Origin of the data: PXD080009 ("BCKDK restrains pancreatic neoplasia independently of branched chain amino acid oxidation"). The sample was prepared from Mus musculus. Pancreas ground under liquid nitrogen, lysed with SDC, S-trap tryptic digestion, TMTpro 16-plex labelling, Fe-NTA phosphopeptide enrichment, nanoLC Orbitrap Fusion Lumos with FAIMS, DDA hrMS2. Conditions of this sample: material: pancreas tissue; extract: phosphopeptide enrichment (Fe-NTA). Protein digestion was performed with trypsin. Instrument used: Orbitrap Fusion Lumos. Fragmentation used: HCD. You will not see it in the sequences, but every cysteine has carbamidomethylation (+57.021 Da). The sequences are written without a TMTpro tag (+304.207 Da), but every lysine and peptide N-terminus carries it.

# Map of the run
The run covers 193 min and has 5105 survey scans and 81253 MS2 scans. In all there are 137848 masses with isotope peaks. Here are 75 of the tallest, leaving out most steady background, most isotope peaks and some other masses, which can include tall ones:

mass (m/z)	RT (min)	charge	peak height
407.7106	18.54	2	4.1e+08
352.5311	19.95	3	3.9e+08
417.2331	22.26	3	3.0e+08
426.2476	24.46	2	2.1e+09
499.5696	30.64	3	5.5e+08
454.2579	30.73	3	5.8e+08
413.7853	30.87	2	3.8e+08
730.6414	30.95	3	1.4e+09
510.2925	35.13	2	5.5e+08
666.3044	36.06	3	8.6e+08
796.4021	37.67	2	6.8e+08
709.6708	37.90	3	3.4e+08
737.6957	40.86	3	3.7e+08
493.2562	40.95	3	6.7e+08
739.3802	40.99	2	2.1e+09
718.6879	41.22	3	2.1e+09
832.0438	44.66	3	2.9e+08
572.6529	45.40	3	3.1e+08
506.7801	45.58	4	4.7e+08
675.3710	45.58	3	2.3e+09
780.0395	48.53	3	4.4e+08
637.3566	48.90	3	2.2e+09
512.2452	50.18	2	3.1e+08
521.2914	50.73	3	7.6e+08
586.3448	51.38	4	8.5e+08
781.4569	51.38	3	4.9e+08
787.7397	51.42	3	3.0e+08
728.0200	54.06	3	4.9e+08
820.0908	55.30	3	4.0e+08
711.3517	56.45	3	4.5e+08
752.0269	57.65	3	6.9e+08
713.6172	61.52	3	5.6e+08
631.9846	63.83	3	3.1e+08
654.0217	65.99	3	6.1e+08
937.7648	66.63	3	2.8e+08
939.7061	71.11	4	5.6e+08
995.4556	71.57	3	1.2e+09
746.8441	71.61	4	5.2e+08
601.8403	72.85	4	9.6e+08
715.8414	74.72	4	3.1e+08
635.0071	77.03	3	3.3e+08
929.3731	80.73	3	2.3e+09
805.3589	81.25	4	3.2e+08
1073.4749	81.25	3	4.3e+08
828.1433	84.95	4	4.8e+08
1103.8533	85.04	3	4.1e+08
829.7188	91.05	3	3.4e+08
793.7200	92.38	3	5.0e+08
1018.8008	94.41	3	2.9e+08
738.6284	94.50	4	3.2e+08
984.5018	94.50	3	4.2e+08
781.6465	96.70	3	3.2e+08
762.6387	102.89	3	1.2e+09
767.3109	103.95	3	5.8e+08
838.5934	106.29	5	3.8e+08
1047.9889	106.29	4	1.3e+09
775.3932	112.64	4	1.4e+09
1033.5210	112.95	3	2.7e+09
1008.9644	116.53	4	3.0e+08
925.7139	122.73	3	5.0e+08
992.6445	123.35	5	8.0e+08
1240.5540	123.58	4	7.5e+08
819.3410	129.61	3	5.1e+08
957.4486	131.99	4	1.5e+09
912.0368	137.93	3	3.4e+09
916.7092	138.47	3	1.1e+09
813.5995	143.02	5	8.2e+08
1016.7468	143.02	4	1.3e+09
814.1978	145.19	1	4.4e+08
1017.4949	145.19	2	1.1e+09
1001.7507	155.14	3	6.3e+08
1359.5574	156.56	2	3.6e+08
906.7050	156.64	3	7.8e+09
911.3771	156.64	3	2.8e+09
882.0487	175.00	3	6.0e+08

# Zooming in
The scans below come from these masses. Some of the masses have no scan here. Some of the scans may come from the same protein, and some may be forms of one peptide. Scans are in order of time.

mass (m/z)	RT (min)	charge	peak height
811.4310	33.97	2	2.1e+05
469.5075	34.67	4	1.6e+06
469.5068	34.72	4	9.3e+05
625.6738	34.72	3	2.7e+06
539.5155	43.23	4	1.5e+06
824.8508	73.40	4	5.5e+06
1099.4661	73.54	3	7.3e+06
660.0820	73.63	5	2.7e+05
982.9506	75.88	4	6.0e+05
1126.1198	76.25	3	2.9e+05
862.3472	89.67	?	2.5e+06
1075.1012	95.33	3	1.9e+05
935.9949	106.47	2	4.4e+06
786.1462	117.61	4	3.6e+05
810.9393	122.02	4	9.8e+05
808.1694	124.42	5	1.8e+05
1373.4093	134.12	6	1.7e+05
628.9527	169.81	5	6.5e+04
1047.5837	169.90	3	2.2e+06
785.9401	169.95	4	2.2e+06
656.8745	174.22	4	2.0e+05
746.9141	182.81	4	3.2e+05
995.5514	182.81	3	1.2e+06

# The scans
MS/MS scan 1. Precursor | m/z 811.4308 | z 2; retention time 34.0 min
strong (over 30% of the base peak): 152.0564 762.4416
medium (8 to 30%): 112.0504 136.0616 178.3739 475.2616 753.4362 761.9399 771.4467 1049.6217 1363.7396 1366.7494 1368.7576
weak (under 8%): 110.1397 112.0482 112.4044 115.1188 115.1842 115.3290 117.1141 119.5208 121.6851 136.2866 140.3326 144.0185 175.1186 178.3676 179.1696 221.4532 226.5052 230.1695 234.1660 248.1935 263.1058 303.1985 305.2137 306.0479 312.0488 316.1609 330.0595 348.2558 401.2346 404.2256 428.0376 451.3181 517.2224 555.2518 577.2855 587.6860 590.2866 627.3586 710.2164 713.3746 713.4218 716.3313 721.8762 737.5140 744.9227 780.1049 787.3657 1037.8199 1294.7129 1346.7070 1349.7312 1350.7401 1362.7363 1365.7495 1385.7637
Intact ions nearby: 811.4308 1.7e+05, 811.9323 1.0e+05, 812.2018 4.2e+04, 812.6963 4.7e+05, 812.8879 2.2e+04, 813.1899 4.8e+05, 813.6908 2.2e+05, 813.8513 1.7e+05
Match: KAGS[Phospho]DAAASR
Est. probability: 0.99
From: Large ribosomal subunit protein eL6 (Rpl6, P47911)
Assigned peaks: y1+ (175.1186) | y4+ (404.2256) | y5+ (475.2616) | y6+ (590.2866) | b1+ (737.5140) | y3-NH3+ (316.1609) | y8-H3PO4+ (716.3313) | y9-H3PO4+ (787.3657) | b5-H3PO4+ (1049.6217) | precursor-H3PO4++ (762.4416) | whole tag (305.2137)

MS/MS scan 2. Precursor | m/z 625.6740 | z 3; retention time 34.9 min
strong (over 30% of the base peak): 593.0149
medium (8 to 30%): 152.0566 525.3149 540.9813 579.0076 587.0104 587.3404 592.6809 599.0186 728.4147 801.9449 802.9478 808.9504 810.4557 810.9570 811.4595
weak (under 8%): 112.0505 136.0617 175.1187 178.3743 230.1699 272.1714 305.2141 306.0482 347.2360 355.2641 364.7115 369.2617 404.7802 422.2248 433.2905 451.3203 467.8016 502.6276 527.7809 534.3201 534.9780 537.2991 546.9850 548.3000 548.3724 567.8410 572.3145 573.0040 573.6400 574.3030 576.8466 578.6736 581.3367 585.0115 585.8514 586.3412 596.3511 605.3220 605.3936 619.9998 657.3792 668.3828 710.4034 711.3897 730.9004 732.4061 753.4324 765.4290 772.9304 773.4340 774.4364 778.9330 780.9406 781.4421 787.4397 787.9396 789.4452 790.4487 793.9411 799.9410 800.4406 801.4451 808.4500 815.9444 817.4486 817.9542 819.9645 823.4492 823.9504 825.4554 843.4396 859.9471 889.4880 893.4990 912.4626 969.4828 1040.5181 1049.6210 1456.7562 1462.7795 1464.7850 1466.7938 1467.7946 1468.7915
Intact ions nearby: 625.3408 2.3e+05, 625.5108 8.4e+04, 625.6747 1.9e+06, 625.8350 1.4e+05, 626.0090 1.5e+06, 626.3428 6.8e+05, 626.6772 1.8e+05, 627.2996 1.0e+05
Compared with scan 1, this peptide measures about 253.15 Da heavier. Recurring here: scan 1's y1+. Shifted by that mass: scan 1's y4+ to 657.3792 (y6+ here), y5+ to 728.4147 (y7+ here), y6+ to 843.4396 (y8+ here).
Match: KAGS[Phospho]DAAASRPR
Est. probability: 0.99
From: Large ribosomal subunit protein eL6 (Rpl6, P47911)
Assigned peaks: y1+ (175.1187) | y2+ (272.1714) | y5+ (586.3412) | y6+ (657.3792) | y7+ (728.4147) | y7++ (364.7115) | y8+ (843.4396) | y8++ (422.2248) | b1++ (369.2617) | b2++ (404.7802) | b3++ (433.2905) | b5++ (574.3030) | y7-H2O+ (710.4034) | y7-NH3+ (711.3897) | y9-H3PO4+ (912.4626) | y10-H3PO4+ (969.4828) | y11-H3PO4+ (1040.5181) | b4-H3PO4++ (467.8016) | b5-H3PO4+ (1049.6210) | b5-H3PO4++ (525.3149) | b7-H3PO4++ (596.3511) | b10-H3PO4++ (753.4324) | precursor-H3PO4+++ (593.0149) | precursor-NH3+++ (619.9998) | whole tag (305.2141)

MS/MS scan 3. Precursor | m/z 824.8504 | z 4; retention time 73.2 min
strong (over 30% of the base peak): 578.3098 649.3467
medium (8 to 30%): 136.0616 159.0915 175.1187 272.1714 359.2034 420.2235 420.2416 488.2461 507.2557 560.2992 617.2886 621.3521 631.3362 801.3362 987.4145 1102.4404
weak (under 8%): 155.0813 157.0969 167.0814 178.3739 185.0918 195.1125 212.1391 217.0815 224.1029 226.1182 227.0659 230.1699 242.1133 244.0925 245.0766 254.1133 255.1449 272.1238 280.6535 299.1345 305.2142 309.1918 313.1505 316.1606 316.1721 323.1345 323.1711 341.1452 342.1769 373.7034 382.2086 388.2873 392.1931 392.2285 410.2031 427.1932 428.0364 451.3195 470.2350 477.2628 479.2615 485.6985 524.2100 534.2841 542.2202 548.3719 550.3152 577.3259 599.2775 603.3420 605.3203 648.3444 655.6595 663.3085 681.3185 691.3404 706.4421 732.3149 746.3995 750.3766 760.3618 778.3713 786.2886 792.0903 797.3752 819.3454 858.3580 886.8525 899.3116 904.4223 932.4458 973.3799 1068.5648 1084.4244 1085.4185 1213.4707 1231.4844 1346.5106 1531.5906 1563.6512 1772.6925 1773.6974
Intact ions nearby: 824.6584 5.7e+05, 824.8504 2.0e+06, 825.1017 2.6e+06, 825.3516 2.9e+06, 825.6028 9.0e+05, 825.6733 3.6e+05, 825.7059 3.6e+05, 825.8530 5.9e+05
Match: DGTAPPPQSPSSPGSGQDEDWS[Phospho]DEESPR
Est. probability: 0.99
From: Protein kinase C and casein kinase II substrate protein 3 (Pacsin3, Q99JB8)
Assigned peaks: y1+ (175.1187) | y2+ (272.1714) | y3+ (359.2034) | y4+ (488.2461) | y5+ (617.2886) | y6+ (732.3149) | y7+ (899.3116) | b1+ (420.2416) | b2+ (477.2628) | b3+ (578.3098) | b4+ (649.3467) | b5+ (746.3995) | b8+ (1068.5648) | y2-NH3+ (255.1449) | y3-NH3+ (342.1769) | y4-H2O+ (470.2350) | y5-H2O+ (599.2775) | y7-H3PO4+ (801.3362) | y8-H3PO4+ (987.4145) | y9-H3PO4+ (1102.4404) | y10-H3PO4+ (1231.4844) | y11-H3PO4+ (1346.5106) | y13-H3PO4+ (1531.5906) | y16-H3PO4+ (1772.6925) | y16-H3PO4++ (886.8525) | b3-H2O+ (560.2992) | b4-H2O+ (631.3362) | a3+ (550.3152) | a4+ (621.3521) | int PG (155.0813) | int SP-CO (157.0969) | int SP-H2O (167.0814) | int SP (185.0918) | int PP (195.1125) | int ES (217.0815) | int SPG-H2O (224.1029) | int PQ (226.1182) | int DE-H2O (227.0659) | int SPG (242.1133) | int QD (244.0925) | int DE (245.0766) | int SPS-H2O (254.1133) | int SPS (272.1238) | int PGSG (299.1345) | int PQS (313.1505) | int PPQ (323.1711) | int PPQS (410.2031) | int PPPQ (420.2235) | int PGSGQ (427.1932) | int PPPQS (507.2557) | int PGSGQD (542.2202) | imm(W) (159.0915) | whole tag (305.2142) | y16-H3PO4+ iso1 (1773.6974)

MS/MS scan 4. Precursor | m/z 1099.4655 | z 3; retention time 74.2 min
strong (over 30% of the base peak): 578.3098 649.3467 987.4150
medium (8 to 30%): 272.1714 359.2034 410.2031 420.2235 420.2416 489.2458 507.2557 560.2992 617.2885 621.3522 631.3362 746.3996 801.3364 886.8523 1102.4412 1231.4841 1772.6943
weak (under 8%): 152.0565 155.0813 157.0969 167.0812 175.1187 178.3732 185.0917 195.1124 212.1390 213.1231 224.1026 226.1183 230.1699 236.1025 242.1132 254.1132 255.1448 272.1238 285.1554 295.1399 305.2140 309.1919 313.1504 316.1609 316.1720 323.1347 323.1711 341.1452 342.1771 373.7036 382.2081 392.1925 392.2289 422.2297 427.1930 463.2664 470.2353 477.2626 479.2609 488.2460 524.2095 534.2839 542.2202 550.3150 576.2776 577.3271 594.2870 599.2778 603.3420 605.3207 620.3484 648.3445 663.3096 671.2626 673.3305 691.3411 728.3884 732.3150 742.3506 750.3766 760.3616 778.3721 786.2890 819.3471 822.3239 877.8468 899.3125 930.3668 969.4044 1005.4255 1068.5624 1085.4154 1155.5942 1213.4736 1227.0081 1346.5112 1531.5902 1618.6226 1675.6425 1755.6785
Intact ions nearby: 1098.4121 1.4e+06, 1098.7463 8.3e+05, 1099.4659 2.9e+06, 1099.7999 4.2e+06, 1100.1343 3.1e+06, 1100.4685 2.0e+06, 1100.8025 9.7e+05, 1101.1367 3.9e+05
Same neutral mass as scan 3, at another charge. Recurring here: scan 3's b8+, y1+, y2+, y3+, y4+, y5+, y6+ and y7+.
Match: DGTAPPPQSPSSPGSGQDEDWS[Phospho]DEESPR
Est. probability: 0.99
From: Protein kinase C and casein kinase II substrate protein 3 (Pacsin3, Q99JB8)
Assigned peaks: y1+ (175.1187) | y2+ (272.1714) | y3+ (359.2034) | y4+ (488.2460) | y5+ (617.2885) | y6+ (732.3150) | y7+ (899.3125) | b1+ (420.2416) | b2+ (477.2626) | b3+ (578.3098) | b4+ (649.3467) | b5+ (746.3996) | b8+ (1068.5624) | b9+ (1155.5942) | y2-NH3+ (255.1448) | y3-NH3+ (342.1771) | y4-H2O+ (470.2353) | y5-H2O+ (599.2778) | y7-H3PO4+ (801.3364) | y8-H3PO4+ (987.4150) | y9-H3PO4+ (1102.4412) | y10-H3PO4+ (1231.4841) | y11-H3PO4+ (1346.5112) | y13-H3PO4+ (1531.5902) | y14-H3PO4+ (1618.6226) | y15-H3PO4+ (1675.6425) | y16-H3PO4+ (1772.6943) | y16-H3PO4++ (886.8523) | y17-H3PO4++ (930.3668) | y23-H3PO4++ (1227.0081) | b3-H2O+ (560.2992) | b4-H2O+ (631.3362) | b5-H2O+ (728.3884) | a3+ (550.3150) | a4+ (621.3522) | int PG (155.0813) | int SP-CO (157.0969) | int SP-H2O (167.0812) | int SP (185.0917) | int PP (195.1124) | int SPG-H2O (224.1026) | int PQ (226.1183) | int SPG (242.1132) | int SPS-H2O (254.1132) | int SPS (272.1238) | int PQS-H2O (295.1399) | int PQS (313.1504) | int PPQ (323.1711) | int PPQS (410.2031) | int PPPQ (420.2235) | int PGSGQ (427.1930) | int PPPQS (507.2557) | int PGSGQD (542.2202) | int PPQSPS (594.2870) | whole tag (305.2140)

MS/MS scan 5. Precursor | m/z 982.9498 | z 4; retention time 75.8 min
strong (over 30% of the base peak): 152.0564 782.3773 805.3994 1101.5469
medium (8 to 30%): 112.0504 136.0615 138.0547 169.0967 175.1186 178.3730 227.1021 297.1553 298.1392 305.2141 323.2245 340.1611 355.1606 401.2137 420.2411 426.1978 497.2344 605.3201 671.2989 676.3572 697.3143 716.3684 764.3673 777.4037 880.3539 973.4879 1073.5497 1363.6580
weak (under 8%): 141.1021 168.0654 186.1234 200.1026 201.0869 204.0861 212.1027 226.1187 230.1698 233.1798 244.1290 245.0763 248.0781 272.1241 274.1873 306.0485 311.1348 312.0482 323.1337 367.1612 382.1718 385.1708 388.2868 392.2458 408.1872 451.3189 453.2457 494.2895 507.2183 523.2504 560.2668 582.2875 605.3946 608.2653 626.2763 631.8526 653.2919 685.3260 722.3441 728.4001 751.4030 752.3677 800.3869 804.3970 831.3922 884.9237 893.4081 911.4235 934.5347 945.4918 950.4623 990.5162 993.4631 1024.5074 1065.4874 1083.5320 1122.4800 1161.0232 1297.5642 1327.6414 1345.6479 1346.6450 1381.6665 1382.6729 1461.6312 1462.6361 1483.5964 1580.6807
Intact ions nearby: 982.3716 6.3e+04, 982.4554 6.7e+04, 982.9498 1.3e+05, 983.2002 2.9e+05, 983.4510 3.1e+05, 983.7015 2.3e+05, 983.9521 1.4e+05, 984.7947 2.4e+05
Match: DGQAEPAQPEQAAEAPAESSAQPNQLEPGASS[Phospho]PER
Est. probability: 0.75
Runners-up: DGQAEPAQPEQAAEAPAESSAQPNQLEPGAS[Phospho]SPER (prob. 0.15)
From: Zinc finger and BTB domain-containing protein 20 (Zbtb20, Q8K0L9)
Assigned peaks under the best match: y1+ (175.1186) | y3+ (401.2137) | y8+ (880.3539) | y10+ (1122.4800) | y13+ (1461.6312) | b1+ (420.2411) | b3+ (605.3201) | b4+ (676.3572) | b5+ (805.3994) | b7+ (973.4879) | b8+ (1101.5469) | b10+ (1327.6414) | y7-H3PO4+ (685.3260) | y8-H3PO4+ (782.3773) | y9-H3PO4+ (911.4235) | y10-H3PO4+ (1024.5074) | y13-H3PO4+ (1363.6580) | b8-H2O+ (1083.5320) | a1+ (392.2458) | a5+ (777.4037) | a7+ (945.4918) | a8+ (1073.5497) | int PGA (226.1187) | int AAE (272.1241) | int PAQ (297.1553) | int AEP (298.1392) | int QPN (340.1611) | int QPE (355.1606) | int PAES (385.1708) | int QAEP (426.1978) | int PNQL (453.2457) | int PEQAA (497.2344) | int PAQPE (523.2504) | int PNQLE (582.2875) | int PEQAAE (626.2763) | whole tag (305.2141) | y13+ iso1 (1462.6361)

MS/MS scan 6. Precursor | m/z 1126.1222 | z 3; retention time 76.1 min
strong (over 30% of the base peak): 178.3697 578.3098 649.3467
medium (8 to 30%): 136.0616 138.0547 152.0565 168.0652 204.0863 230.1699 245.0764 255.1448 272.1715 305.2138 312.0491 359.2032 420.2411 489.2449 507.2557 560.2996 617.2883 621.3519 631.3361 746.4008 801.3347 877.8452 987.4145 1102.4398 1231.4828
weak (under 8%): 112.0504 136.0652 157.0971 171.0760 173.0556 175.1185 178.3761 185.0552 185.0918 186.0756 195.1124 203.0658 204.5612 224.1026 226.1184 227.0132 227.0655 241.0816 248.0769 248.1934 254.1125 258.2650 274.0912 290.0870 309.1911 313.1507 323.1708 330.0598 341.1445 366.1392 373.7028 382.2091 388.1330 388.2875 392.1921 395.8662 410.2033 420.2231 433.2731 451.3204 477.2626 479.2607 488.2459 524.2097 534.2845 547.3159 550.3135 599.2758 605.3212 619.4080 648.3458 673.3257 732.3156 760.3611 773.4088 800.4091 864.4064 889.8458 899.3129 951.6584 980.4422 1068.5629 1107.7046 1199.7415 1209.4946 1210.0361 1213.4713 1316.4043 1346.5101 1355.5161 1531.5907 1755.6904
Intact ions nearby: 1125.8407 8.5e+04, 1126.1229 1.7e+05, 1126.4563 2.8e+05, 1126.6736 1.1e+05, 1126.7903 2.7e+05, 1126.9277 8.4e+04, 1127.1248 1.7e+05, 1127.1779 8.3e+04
Against scan 4, the neutral mass is about 79.97 Da heavier. The peaks in common include that scan's b8+, y1+, y2+, y3+, y4+, y5+, y6+ and y7+.
Match: DGTAPPPQS[Phospho]PSSPGSGQDEDWS[Phospho]DEESPR
Est. probability: 0.75
Runners-up: DGTAPPPQSPSS[Phospho]PGSGQDEDWS[Phospho]DEESPR (prob. 0.15)
From: Protein kinase C and casein kinase II substrate protein 3 (Pacsin3, Q99JB8)
Assigned peaks under the best match: y1+ (175.1185) | y2+ (272.1715) | y3+ (359.2032) | y4+ (488.2459) | y5+ (617.2883) | y6+ (732.3156) | y7+ (899.3129) | b1+ (420.2411) | b2+ (477.2626) | b3+ (578.3098) | b4+ (649.3467) | b5+ (746.4008) | b8+ (1068.5629) | y2-NH3+ (255.1448) | y5-H2O+ (599.2758) | y7-H3PO4+ (801.3347) | y8-H3PO4+ (987.4145) | y9-H3PO4+ (1102.4398) | y10-H3PO4+ (1231.4828) | y11-H3PO4+ (1346.5101) | y13-H3PO4+ (1531.5907) | b3-H2O+ (560.2996) | b4-H2O+ (631.3361) | a3+ (550.3135) | a4+ (621.3519) | int PS-CO (157.0971) | int PS (185.0918) | int PP (195.1124) | int PQ (226.1184) | int DE-H2O (227.0655) | int DE (245.0764) | int PPQ (323.1708) | int PPPQ (420.2231) | whole tag (305.2138)

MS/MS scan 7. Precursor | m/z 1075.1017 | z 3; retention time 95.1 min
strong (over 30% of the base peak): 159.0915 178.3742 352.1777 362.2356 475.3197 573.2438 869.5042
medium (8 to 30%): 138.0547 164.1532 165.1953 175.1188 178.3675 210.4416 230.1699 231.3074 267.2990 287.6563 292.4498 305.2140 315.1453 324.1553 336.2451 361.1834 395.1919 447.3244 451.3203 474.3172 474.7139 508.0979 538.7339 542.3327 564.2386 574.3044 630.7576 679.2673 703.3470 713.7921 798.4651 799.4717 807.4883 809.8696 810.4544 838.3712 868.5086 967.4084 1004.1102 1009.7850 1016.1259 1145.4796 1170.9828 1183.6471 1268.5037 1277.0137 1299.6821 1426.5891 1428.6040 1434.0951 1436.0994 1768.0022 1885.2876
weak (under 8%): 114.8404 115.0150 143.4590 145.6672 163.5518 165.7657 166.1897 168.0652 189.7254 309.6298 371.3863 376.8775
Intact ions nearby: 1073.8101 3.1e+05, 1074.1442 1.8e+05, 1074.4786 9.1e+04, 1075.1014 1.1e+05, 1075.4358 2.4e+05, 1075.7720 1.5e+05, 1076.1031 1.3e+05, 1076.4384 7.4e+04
Match: GLPPEAWQEECPS[Phospho]DS[Phospho]EEDEGRGER
Est. probability: 0.99
From: Furin (Furin, P23188)
Assigned peaks: y1+ (175.1188) | y3+ (361.1834) | y5+ (574.3044) | y5++ (287.6563) | y6+ (703.3470) | y6++ (352.1777) | y9++ (538.7339) | b1+ (362.2356) | b2+ (475.3197) | b5+ (798.4651) | b6+ (869.5042) | b8+ (1183.6471) | y10-H3PO4+ (1145.4796) | y10-H3PO4++ (573.2438) | y11-H3PO4++ (630.7576) | a2+ (447.3244) | int PPE (324.1553) | int PPEA (395.1919) | imm(W) (159.0915) | whole tag (305.2140) | b5+ iso1 (799.4717)

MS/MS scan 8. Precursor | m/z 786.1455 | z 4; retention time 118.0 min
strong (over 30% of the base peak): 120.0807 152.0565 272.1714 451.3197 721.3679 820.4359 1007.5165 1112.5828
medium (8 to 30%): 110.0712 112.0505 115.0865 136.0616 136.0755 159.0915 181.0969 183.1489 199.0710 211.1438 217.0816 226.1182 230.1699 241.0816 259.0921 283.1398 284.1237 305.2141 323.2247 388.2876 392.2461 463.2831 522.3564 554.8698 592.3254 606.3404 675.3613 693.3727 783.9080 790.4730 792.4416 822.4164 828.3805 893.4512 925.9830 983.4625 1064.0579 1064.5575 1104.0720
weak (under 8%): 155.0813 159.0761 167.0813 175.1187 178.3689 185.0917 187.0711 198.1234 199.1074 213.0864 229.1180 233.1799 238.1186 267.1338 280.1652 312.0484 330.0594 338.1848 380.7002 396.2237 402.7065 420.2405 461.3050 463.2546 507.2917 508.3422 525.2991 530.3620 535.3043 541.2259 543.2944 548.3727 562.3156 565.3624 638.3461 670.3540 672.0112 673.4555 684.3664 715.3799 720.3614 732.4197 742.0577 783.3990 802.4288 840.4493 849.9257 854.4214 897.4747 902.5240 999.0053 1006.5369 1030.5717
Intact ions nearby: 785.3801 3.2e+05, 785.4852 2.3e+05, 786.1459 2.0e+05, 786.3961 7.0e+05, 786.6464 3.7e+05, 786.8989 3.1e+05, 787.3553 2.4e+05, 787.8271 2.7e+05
Match: SAEEVPLYGNLHYLQTGRLS[Phospho]QEPR
Est. probability: 0.65
Runners-up: SAEEVPLYGNLHYLQT[Phospho]GRLSQEPR (prob. 0.30)
From: Signaling threshold-regulating transmembrane adapter 1 (Sit1, Q8C503)
Assigned peaks under the best match: y1+ (175.1187) | y2+ (272.1714) | b1+ (392.2461) | b2+ (463.2831) | b3+ (592.3254) | b4+ (721.3679) | b5+ (820.4359) | b7+ (1030.5717) | y12-H3PO4++ (715.3799) | y13-H3PO4++ (783.9080) | y14-H3PO4++ (840.4493) | y15-H3PO4++ (897.4747) | y16-H3PO4++ (925.9830) | y17-H3PO4++ (1007.5165) | y18-H3PO4++ (1064.0579) | y19-H3PO4++ (1112.5828) | b5-H2O+ (802.4288) | a4+ (693.3727) | a5+ (792.4416) | imm(H) (110.0712) | imm(Y) (136.0755) | whole tag (305.2141) | y18-H3PO4++ iso1 (1064.5575)

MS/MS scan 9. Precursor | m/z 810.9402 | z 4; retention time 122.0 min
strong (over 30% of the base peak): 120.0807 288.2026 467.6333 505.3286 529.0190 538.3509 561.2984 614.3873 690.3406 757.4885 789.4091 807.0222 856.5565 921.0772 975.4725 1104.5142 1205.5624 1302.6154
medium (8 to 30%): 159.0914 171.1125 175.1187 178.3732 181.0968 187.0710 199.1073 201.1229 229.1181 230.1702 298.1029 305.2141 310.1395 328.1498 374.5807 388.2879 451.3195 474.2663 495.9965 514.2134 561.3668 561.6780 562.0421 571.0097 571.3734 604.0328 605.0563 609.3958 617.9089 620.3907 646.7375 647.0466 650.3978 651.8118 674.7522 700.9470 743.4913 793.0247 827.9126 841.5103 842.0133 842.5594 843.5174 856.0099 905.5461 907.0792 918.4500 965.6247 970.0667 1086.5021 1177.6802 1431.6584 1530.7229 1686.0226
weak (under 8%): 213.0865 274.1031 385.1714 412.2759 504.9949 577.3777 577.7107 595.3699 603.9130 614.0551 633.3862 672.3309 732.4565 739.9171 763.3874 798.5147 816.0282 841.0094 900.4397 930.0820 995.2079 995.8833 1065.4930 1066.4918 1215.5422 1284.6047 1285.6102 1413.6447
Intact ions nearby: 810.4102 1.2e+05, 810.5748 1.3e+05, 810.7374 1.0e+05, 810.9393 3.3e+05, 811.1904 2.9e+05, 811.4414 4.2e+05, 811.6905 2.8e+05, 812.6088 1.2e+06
Match: LKDRLPS[Phospho]IVVEPTEGEVESGELR
Est. probability: 0.99
From: Protein LBH (Lbh, Q9CX60)
Assigned peaks: y1+ (175.1187) | y2+ (288.2026) | y4+ (474.2663) | y5+ (561.2984) | y6+ (690.3406) | y7+ (789.4091) | y8+ (918.4500) | y9+ (975.4725) | y10+ (1104.5142) | y11+ (1205.5624) | y12+ (1302.6154) | y12++ (651.8118) | y13+ (1431.6584) | y14+ (1530.7229) | b3+ (965.6247) | b4++ (561.3668) | b4+++ (374.5807) | b5++ (617.9089) | b5+++ (412.2759) | b9++ (856.0099) | b9+++ (571.0097) | b10++ (905.5461) | b10+++ (604.0328) | b11++ (970.0667) | b11+++ (647.0466) | y6-H2O+ (672.3309) | y8-H2O+ (900.4397) | y10-H2O+ (1086.5021) | y12-H2O+ (1284.6047) | y13-H2O+ (1413.6447) | b5-NH3++ (609.3958) | b7-H3PO4++ (700.9470) | b8-H3PO4++ (757.4885) | b9-H3PO4++ (807.0222) | b10-H3PO4++ (856.5565) | b11-H3PO4++ (921.0772) | b16-H3PO4++ (1177.6802) | int PT-CO (171.1125) | int PT-H2O (181.0968) | int EG (187.0710) | int PT (199.1073) | int VE-CO (201.1229) | int VE (229.1181) | int ESG (274.1031) | int EPT-H2O (310.1395) | int EPT (328.1498) | int PTEG (385.1714) | int PTEGE (514.2134) | whole tag (305.2141) | y12-H2O+ iso1 (1285.6102)

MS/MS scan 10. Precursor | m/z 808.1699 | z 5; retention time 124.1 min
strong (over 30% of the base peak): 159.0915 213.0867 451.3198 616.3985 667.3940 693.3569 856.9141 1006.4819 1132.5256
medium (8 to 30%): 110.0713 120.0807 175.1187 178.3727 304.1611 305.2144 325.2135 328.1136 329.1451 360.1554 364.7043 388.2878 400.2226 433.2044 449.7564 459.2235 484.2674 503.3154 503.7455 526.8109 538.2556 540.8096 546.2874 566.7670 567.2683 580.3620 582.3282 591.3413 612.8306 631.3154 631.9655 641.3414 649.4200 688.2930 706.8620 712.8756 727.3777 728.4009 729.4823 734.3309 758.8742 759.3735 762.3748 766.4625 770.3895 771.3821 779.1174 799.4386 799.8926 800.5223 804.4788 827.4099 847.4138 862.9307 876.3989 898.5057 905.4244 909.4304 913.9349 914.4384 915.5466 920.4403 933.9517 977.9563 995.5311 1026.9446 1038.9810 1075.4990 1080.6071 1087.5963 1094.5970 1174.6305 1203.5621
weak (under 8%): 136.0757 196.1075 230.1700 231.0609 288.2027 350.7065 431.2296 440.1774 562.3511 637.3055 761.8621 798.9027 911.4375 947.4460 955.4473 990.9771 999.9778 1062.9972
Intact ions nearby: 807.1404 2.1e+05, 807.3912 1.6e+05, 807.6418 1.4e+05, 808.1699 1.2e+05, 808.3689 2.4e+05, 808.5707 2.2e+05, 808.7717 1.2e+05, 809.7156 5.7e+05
Match: ASAGHAVS[Phospho]ITQDDGGADDWETDPDFVNDVSEK
Est. probability: 0.98
From: Src substrate cortactin (Cttn, Q60598)
Assigned peaks: y1+ (451.3198) | y2+ (580.3620) | y3+ (667.3940) | y4+ (766.4625) | y6+ (995.5311) | y7+ (1094.5970) | y10++ (727.3777) | b4+ (591.3413) | b5+ (728.4009) | b5++ (364.7043) | b6+ (799.4386) | b6++ (400.2226) | b7+ (898.5057) | b7++ (449.7564) | b12++ (761.8621) | b15++ (876.3989) | b18++ (1026.9446) | y2-H2O+ (562.3511) | y8-NH3++ (612.8306) | b8-H3PO4++ (484.2674) | b9-H3PO4+ (1080.6071) | b9-H3PO4++ (540.8096) | b10-H2O++ (631.3154) | b12-H3PO4++ (712.8756) | b13-H3PO4++ (770.3895) | b14-H3PO4++ (798.9027) | b15-H3PO4++ (827.4099) | b16-H3PO4++ (862.9307) | b17-H3PO4++ (920.4403) | b18-H3PO4++ (977.9563) | int DPD (328.1136) | int VND (329.1451) | int PDF (360.1554) | int PDFV (459.2235) | int PDFVND (688.2930) | imm(H) (110.0713) | imm(F) (120.0807) | imm(W) (159.0915) | whole tag (305.2144)

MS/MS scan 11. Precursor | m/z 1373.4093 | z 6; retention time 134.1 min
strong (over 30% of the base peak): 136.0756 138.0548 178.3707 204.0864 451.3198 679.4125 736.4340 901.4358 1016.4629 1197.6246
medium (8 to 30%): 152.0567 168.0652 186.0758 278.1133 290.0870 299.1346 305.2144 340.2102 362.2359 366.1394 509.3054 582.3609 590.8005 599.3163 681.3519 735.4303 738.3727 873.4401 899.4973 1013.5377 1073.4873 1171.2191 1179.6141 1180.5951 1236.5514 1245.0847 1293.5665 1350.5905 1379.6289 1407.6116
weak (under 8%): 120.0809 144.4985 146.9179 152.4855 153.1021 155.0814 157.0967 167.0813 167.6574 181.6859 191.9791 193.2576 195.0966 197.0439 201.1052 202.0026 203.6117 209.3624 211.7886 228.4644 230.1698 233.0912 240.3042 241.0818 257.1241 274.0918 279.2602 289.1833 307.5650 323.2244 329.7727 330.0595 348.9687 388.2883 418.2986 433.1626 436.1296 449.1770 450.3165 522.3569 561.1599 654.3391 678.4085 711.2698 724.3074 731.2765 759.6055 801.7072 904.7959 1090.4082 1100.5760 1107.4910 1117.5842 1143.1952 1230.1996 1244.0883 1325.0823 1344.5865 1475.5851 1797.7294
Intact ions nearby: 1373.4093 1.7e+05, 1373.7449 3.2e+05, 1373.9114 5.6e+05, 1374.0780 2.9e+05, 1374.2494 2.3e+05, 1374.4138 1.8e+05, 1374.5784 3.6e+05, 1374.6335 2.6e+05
Match: unknown

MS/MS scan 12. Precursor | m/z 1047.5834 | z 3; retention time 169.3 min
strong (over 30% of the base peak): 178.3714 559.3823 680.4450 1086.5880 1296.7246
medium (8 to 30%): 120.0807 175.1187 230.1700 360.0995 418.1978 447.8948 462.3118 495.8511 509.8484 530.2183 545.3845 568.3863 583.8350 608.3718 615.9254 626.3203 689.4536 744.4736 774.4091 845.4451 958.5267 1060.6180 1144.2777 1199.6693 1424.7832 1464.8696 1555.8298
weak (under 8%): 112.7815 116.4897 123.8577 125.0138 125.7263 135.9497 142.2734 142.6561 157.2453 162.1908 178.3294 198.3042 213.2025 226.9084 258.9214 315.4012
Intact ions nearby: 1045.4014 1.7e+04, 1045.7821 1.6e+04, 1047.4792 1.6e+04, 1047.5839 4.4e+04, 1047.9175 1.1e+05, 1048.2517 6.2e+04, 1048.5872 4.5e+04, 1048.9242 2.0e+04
Match: KVS[Phospho]LVLEQMQPLGALAGQAELTR
Est. probability: 0.99
From: Isoform 2 of Cingulin (Cgn, P59242-2)
Assigned peaks: y1+ (175.1187) | y7+ (774.4091) | y8+ (845.4451) | y9+ (958.5267) | y11+ (1086.5880) | y12+ (1199.6693) | y13+ (1296.7246) | y14+ (1424.7832) | y15+ (1555.8298) | b5++ (608.3718) | b4-H3PO4++ (509.8484) | b5-H3PO4++ (559.3823) | b6-H3PO4++ (615.9254) | b7-H3PO4++ (680.4450) | b8-H3PO4++ (744.4736)

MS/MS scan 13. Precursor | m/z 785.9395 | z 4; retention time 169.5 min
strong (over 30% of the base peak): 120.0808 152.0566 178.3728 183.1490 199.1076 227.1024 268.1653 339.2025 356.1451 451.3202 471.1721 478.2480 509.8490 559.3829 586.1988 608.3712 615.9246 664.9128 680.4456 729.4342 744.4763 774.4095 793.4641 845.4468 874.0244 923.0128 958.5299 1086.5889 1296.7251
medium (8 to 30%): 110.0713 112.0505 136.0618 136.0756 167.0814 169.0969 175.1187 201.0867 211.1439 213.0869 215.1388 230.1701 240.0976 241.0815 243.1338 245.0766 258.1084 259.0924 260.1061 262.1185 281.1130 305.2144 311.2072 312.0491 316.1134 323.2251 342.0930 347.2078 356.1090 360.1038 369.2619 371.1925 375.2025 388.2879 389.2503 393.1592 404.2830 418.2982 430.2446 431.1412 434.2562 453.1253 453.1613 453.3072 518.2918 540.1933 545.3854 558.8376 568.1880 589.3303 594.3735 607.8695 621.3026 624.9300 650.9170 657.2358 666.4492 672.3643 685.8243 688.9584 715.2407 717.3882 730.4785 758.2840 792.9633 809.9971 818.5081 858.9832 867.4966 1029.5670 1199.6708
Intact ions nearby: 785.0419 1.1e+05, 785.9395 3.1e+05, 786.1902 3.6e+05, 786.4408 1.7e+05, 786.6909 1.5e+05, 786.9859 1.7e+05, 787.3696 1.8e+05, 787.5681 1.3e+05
The same neutral mass as scan 12, at another charge and at about the same time. Shared peaks include scan 12's b5++, y1+, y7+, y8+, y9+, y11+, y12+ and y13+.
Match: KVS[Phospho]LVLEQMQPLGALAGQAELTR
Est. probability: 0.99
From: Isoform 2 of Cingulin (Cgn, P59242-2)
Assigned peaks: y1+ (175.1187) | y3+ (389.2503) | y4+ (518.2918) | y5+ (589.3303) | y6+ (717.3882) | y7+ (774.4095) | y8+ (845.4468) | y9+ (958.5299) | y10+ (1029.5670) | y11+ (1086.5889) | y12+ (1199.6708) | y13+ (1296.7251) | b1++ (369.2619) | b4++ (558.8376) | b5++ (608.3712) | b6++ (664.9128) | b7++ (729.4342) | b8++ (793.4641) | b9++ (858.9832) | b10++ (923.0128) | b3-H3PO4++ (453.3072) | b4-H3PO4++ (509.8490) | b5-H3PO4++ (559.3829) | b6-H3PO4++ (615.9246) | b7-H3PO4++ (680.4456) | b8-H3PO4++ (744.4763) | b9-H3PO4++ (809.9971) | b10-H3PO4++ (874.0244) | int PL-CO (183.1490) | int AE (201.0867) | int PL (211.1439) | int LT (215.1388) | int EQ-H2O (240.0976) | int LE (243.1338) | int EQ (258.1084) | int QM (260.1061) | int PLG (268.1653) | int QPL (339.2025) | int LEQ (371.1925) | whole tag (305.2144)

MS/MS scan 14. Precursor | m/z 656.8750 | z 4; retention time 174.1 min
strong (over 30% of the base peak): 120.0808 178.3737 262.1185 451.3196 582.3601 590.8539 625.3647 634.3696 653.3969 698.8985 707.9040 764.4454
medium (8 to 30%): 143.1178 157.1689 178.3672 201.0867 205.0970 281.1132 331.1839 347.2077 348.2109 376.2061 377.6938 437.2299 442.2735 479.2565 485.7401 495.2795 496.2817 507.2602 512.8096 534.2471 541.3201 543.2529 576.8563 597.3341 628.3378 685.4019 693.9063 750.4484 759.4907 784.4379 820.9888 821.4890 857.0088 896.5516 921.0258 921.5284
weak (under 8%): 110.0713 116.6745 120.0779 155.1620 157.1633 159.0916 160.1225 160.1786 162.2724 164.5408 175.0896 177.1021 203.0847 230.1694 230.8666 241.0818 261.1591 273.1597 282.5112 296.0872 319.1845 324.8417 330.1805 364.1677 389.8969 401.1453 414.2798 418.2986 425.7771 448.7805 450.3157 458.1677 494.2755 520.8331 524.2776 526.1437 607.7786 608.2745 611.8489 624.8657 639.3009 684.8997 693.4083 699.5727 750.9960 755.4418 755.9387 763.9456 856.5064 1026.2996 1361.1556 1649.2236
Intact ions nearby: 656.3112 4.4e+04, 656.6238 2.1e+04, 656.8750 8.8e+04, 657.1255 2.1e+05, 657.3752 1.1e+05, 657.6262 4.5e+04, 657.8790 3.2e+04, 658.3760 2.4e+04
Match: LLVEHQGVSFLLAEMAMK
Est. probability: 0.99
From: Medium-chain specific acyl-CoA dehydrogenase, mitochondrial (Acadm, P45952)
Assigned peaks: y1+ (451.3196) | y2+ (582.3601) | y3+ (653.3969) | y4+ (784.4379) | y16++++ (524.2776) | b1+ (418.2986) | b4+ (759.4907) | b5+ (896.5516) | b5++ (448.7805) | b6++ (512.8096) | b7++ (541.3201) | b8++ (590.8539) | b9++ (634.3696) | b10++ (707.9040) | b11++ (764.4454) | b12++ (820.9888) | b13++ (856.5064) | b14++ (921.0258) | y8-NH3++ (597.3341) | b9-H2O++ (625.3647) | b10-H2O++ (698.8985) | b11-H2O++ (755.4418) | b11-NH3++ (755.9387) | int MA-CO (175.0896) | int AE (201.0867) | int MA (203.0847) | int FL (261.1591) | imm(H) (110.0713) | imm(F) (120.0808) | b12++ iso1 (821.4890) | b14++ iso1 (921.5284)

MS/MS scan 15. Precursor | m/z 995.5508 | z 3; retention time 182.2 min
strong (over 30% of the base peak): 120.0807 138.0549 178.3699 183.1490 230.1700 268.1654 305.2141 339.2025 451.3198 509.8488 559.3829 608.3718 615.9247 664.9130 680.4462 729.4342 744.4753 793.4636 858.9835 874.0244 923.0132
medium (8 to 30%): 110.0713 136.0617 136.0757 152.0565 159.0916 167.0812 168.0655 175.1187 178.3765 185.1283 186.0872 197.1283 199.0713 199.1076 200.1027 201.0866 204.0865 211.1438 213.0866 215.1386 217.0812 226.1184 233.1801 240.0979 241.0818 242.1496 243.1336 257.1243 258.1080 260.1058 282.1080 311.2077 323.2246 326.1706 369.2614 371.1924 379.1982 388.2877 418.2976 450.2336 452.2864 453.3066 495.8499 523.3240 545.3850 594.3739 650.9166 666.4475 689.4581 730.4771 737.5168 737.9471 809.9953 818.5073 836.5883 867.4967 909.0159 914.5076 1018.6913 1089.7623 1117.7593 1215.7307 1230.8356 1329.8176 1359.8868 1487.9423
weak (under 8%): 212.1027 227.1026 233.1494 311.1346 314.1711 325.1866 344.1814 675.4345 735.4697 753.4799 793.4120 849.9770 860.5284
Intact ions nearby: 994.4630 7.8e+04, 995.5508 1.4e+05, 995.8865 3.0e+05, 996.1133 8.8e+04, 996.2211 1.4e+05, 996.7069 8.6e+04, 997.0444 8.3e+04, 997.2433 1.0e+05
Relative to scan 13, this peptide measures about 156.10 Da lighter. The peaks in common include scan 13's b1++, b5++, b6++, b7++, b8++, b9++ and b10++. Shifted by that mass: that scan's y3+ to 233.1494 (y2+ here).
Match: KVS[Phospho]LVLEQMQPLGALAGQAELT
Est. probability: 0.99
From: Isoform 2 of Cingulin (Cgn, P59242-2)
Assigned peaks: y2+ (233.1494) | b1+ (737.5168) | b1++ (369.2614) | b2+ (836.5883) | b5+ (1215.7307) | b5++ (608.3718) | b6++ (664.9130) | b7++ (729.4342) | b8++ (793.4636) | b9++ (858.9835) | b10++ (923.0132) | y2-H2O+ (215.1386) | y3-H2O+ (344.1814) | b3-H3PO4++ (453.3066) | b4-H3PO4+ (1018.6913) | b4-H3PO4++ (509.8488) | b5-H3PO4+ (1117.7593) | b5-H3PO4++ (559.3829) | b6-H3PO4+ (1230.8356) | b6-H3PO4++ (615.9247) | b7-H3PO4+ (1359.8868) | b7-H3PO4++ (680.4462) | b8-H3PO4+ (1487.9423) | b8-H3PO4++ (744.4753) | b9-H3PO4++ (809.9953) | b9-H2O++ (849.9770) | b10-H3PO4++ (874.0244) | b10-NH3++ (914.5076) | int PL-CO (183.1490) | int AL (185.1283) | int GQ (186.0872) | int QA (200.1027) | int AE (201.0866) | int PL (211.1438) | int QP (226.1184) | int EQ-H2O (240.0979) | int LGA (242.1496) | int LE (243.1336) | int AGQ (257.1243) | int EQ (258.1080) | int QM (260.1058) | int PLG (268.1654) | int AEL (314.1711) | int QPL (339.2025) | int LEQ (371.1924) | int PLGAL (452.2864) | int PLGALA (523.3240) | whole tag (305.2141)

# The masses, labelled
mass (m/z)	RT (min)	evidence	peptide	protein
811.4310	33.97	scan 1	KAGS[Phospho]DAAASR	Rpl6
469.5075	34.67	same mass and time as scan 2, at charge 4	KAGS[Phospho]DAAASRPR	Rpl6
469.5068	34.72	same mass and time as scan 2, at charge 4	KAGS[Phospho]DAAASRPR	Rpl6
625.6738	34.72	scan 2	KAGS[Phospho]DAAASRPR	Rpl6
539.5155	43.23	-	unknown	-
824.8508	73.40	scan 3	DGTAPPPQSPSSPGSGQDEDWS[Phospho]DEESPR	Pacsin3
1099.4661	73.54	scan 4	DGTAPPPQSPSSPGSGQDEDWS[Phospho]DEESPR	Pacsin3
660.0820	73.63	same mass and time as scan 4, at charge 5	DGTAPPPQSPSSPGSGQDEDWS[Phospho]DEESPR	Pacsin3
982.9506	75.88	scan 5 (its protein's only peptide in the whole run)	DGQAEPAQPEQAAEAPAESSAQPNQLEPGASS[Phospho]PER (site uncertain)	Zbtb20 (rests on one peptide)
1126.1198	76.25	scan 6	DGTAPPPQS[Phospho]PSSPGSGQDEDWS[Phospho]DEESPR (site uncertain)	Pacsin3
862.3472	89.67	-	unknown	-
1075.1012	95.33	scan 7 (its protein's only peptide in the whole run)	GLPPEAWQEECPS[Phospho]DS[Phospho]EEDEGRGER	Furin (rests on one peptide)
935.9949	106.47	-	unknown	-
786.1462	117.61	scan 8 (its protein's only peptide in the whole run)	SAEEVPLYGNLHYLQTGRLS[Phospho]QEPR (site uncertain)	Sit1 (rests on one peptide)
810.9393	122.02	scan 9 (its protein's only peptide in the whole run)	LKDRLPS[Phospho]IVVEPTEGEVESGELR	Lbh (rests on one peptide)
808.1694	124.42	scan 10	ASAGHAVS[Phospho]ITQDDGGADDWETDPDFVNDVSEK	Cttn
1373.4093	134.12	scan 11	unknown	-
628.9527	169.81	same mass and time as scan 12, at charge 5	KVS[Phospho]LVLEQMQPLGALAGQAELTR	Cgn
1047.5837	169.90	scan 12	KVS[Phospho]LVLEQMQPLGALAGQAELTR	Cgn
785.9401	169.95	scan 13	KVS[Phospho]LVLEQMQPLGALAGQAELTR	Cgn
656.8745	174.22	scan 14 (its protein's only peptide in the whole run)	LLVEHQGVSFLLAEMAMK	Acadm (rests on one peptide)
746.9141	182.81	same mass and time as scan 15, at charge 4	KVS[Phospho]LVLEQMQPLGALAGQAELT	Cgn
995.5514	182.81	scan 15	KVS[Phospho]LVLEQMQPLGALAGQAELT	Cgn

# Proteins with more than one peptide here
- Scans 1 and 2: 2 peptides of Large ribosomal subunit protein eL6 (Rpl6, P47911). These scans cover residues 18-29 of its 296 residues.
- Scans 12, 13 and 15: 2 peptides of Isoform 2 of Cingulin (Cgn, P59242-2). These scans cover residues 324-346 of its 1183 residues.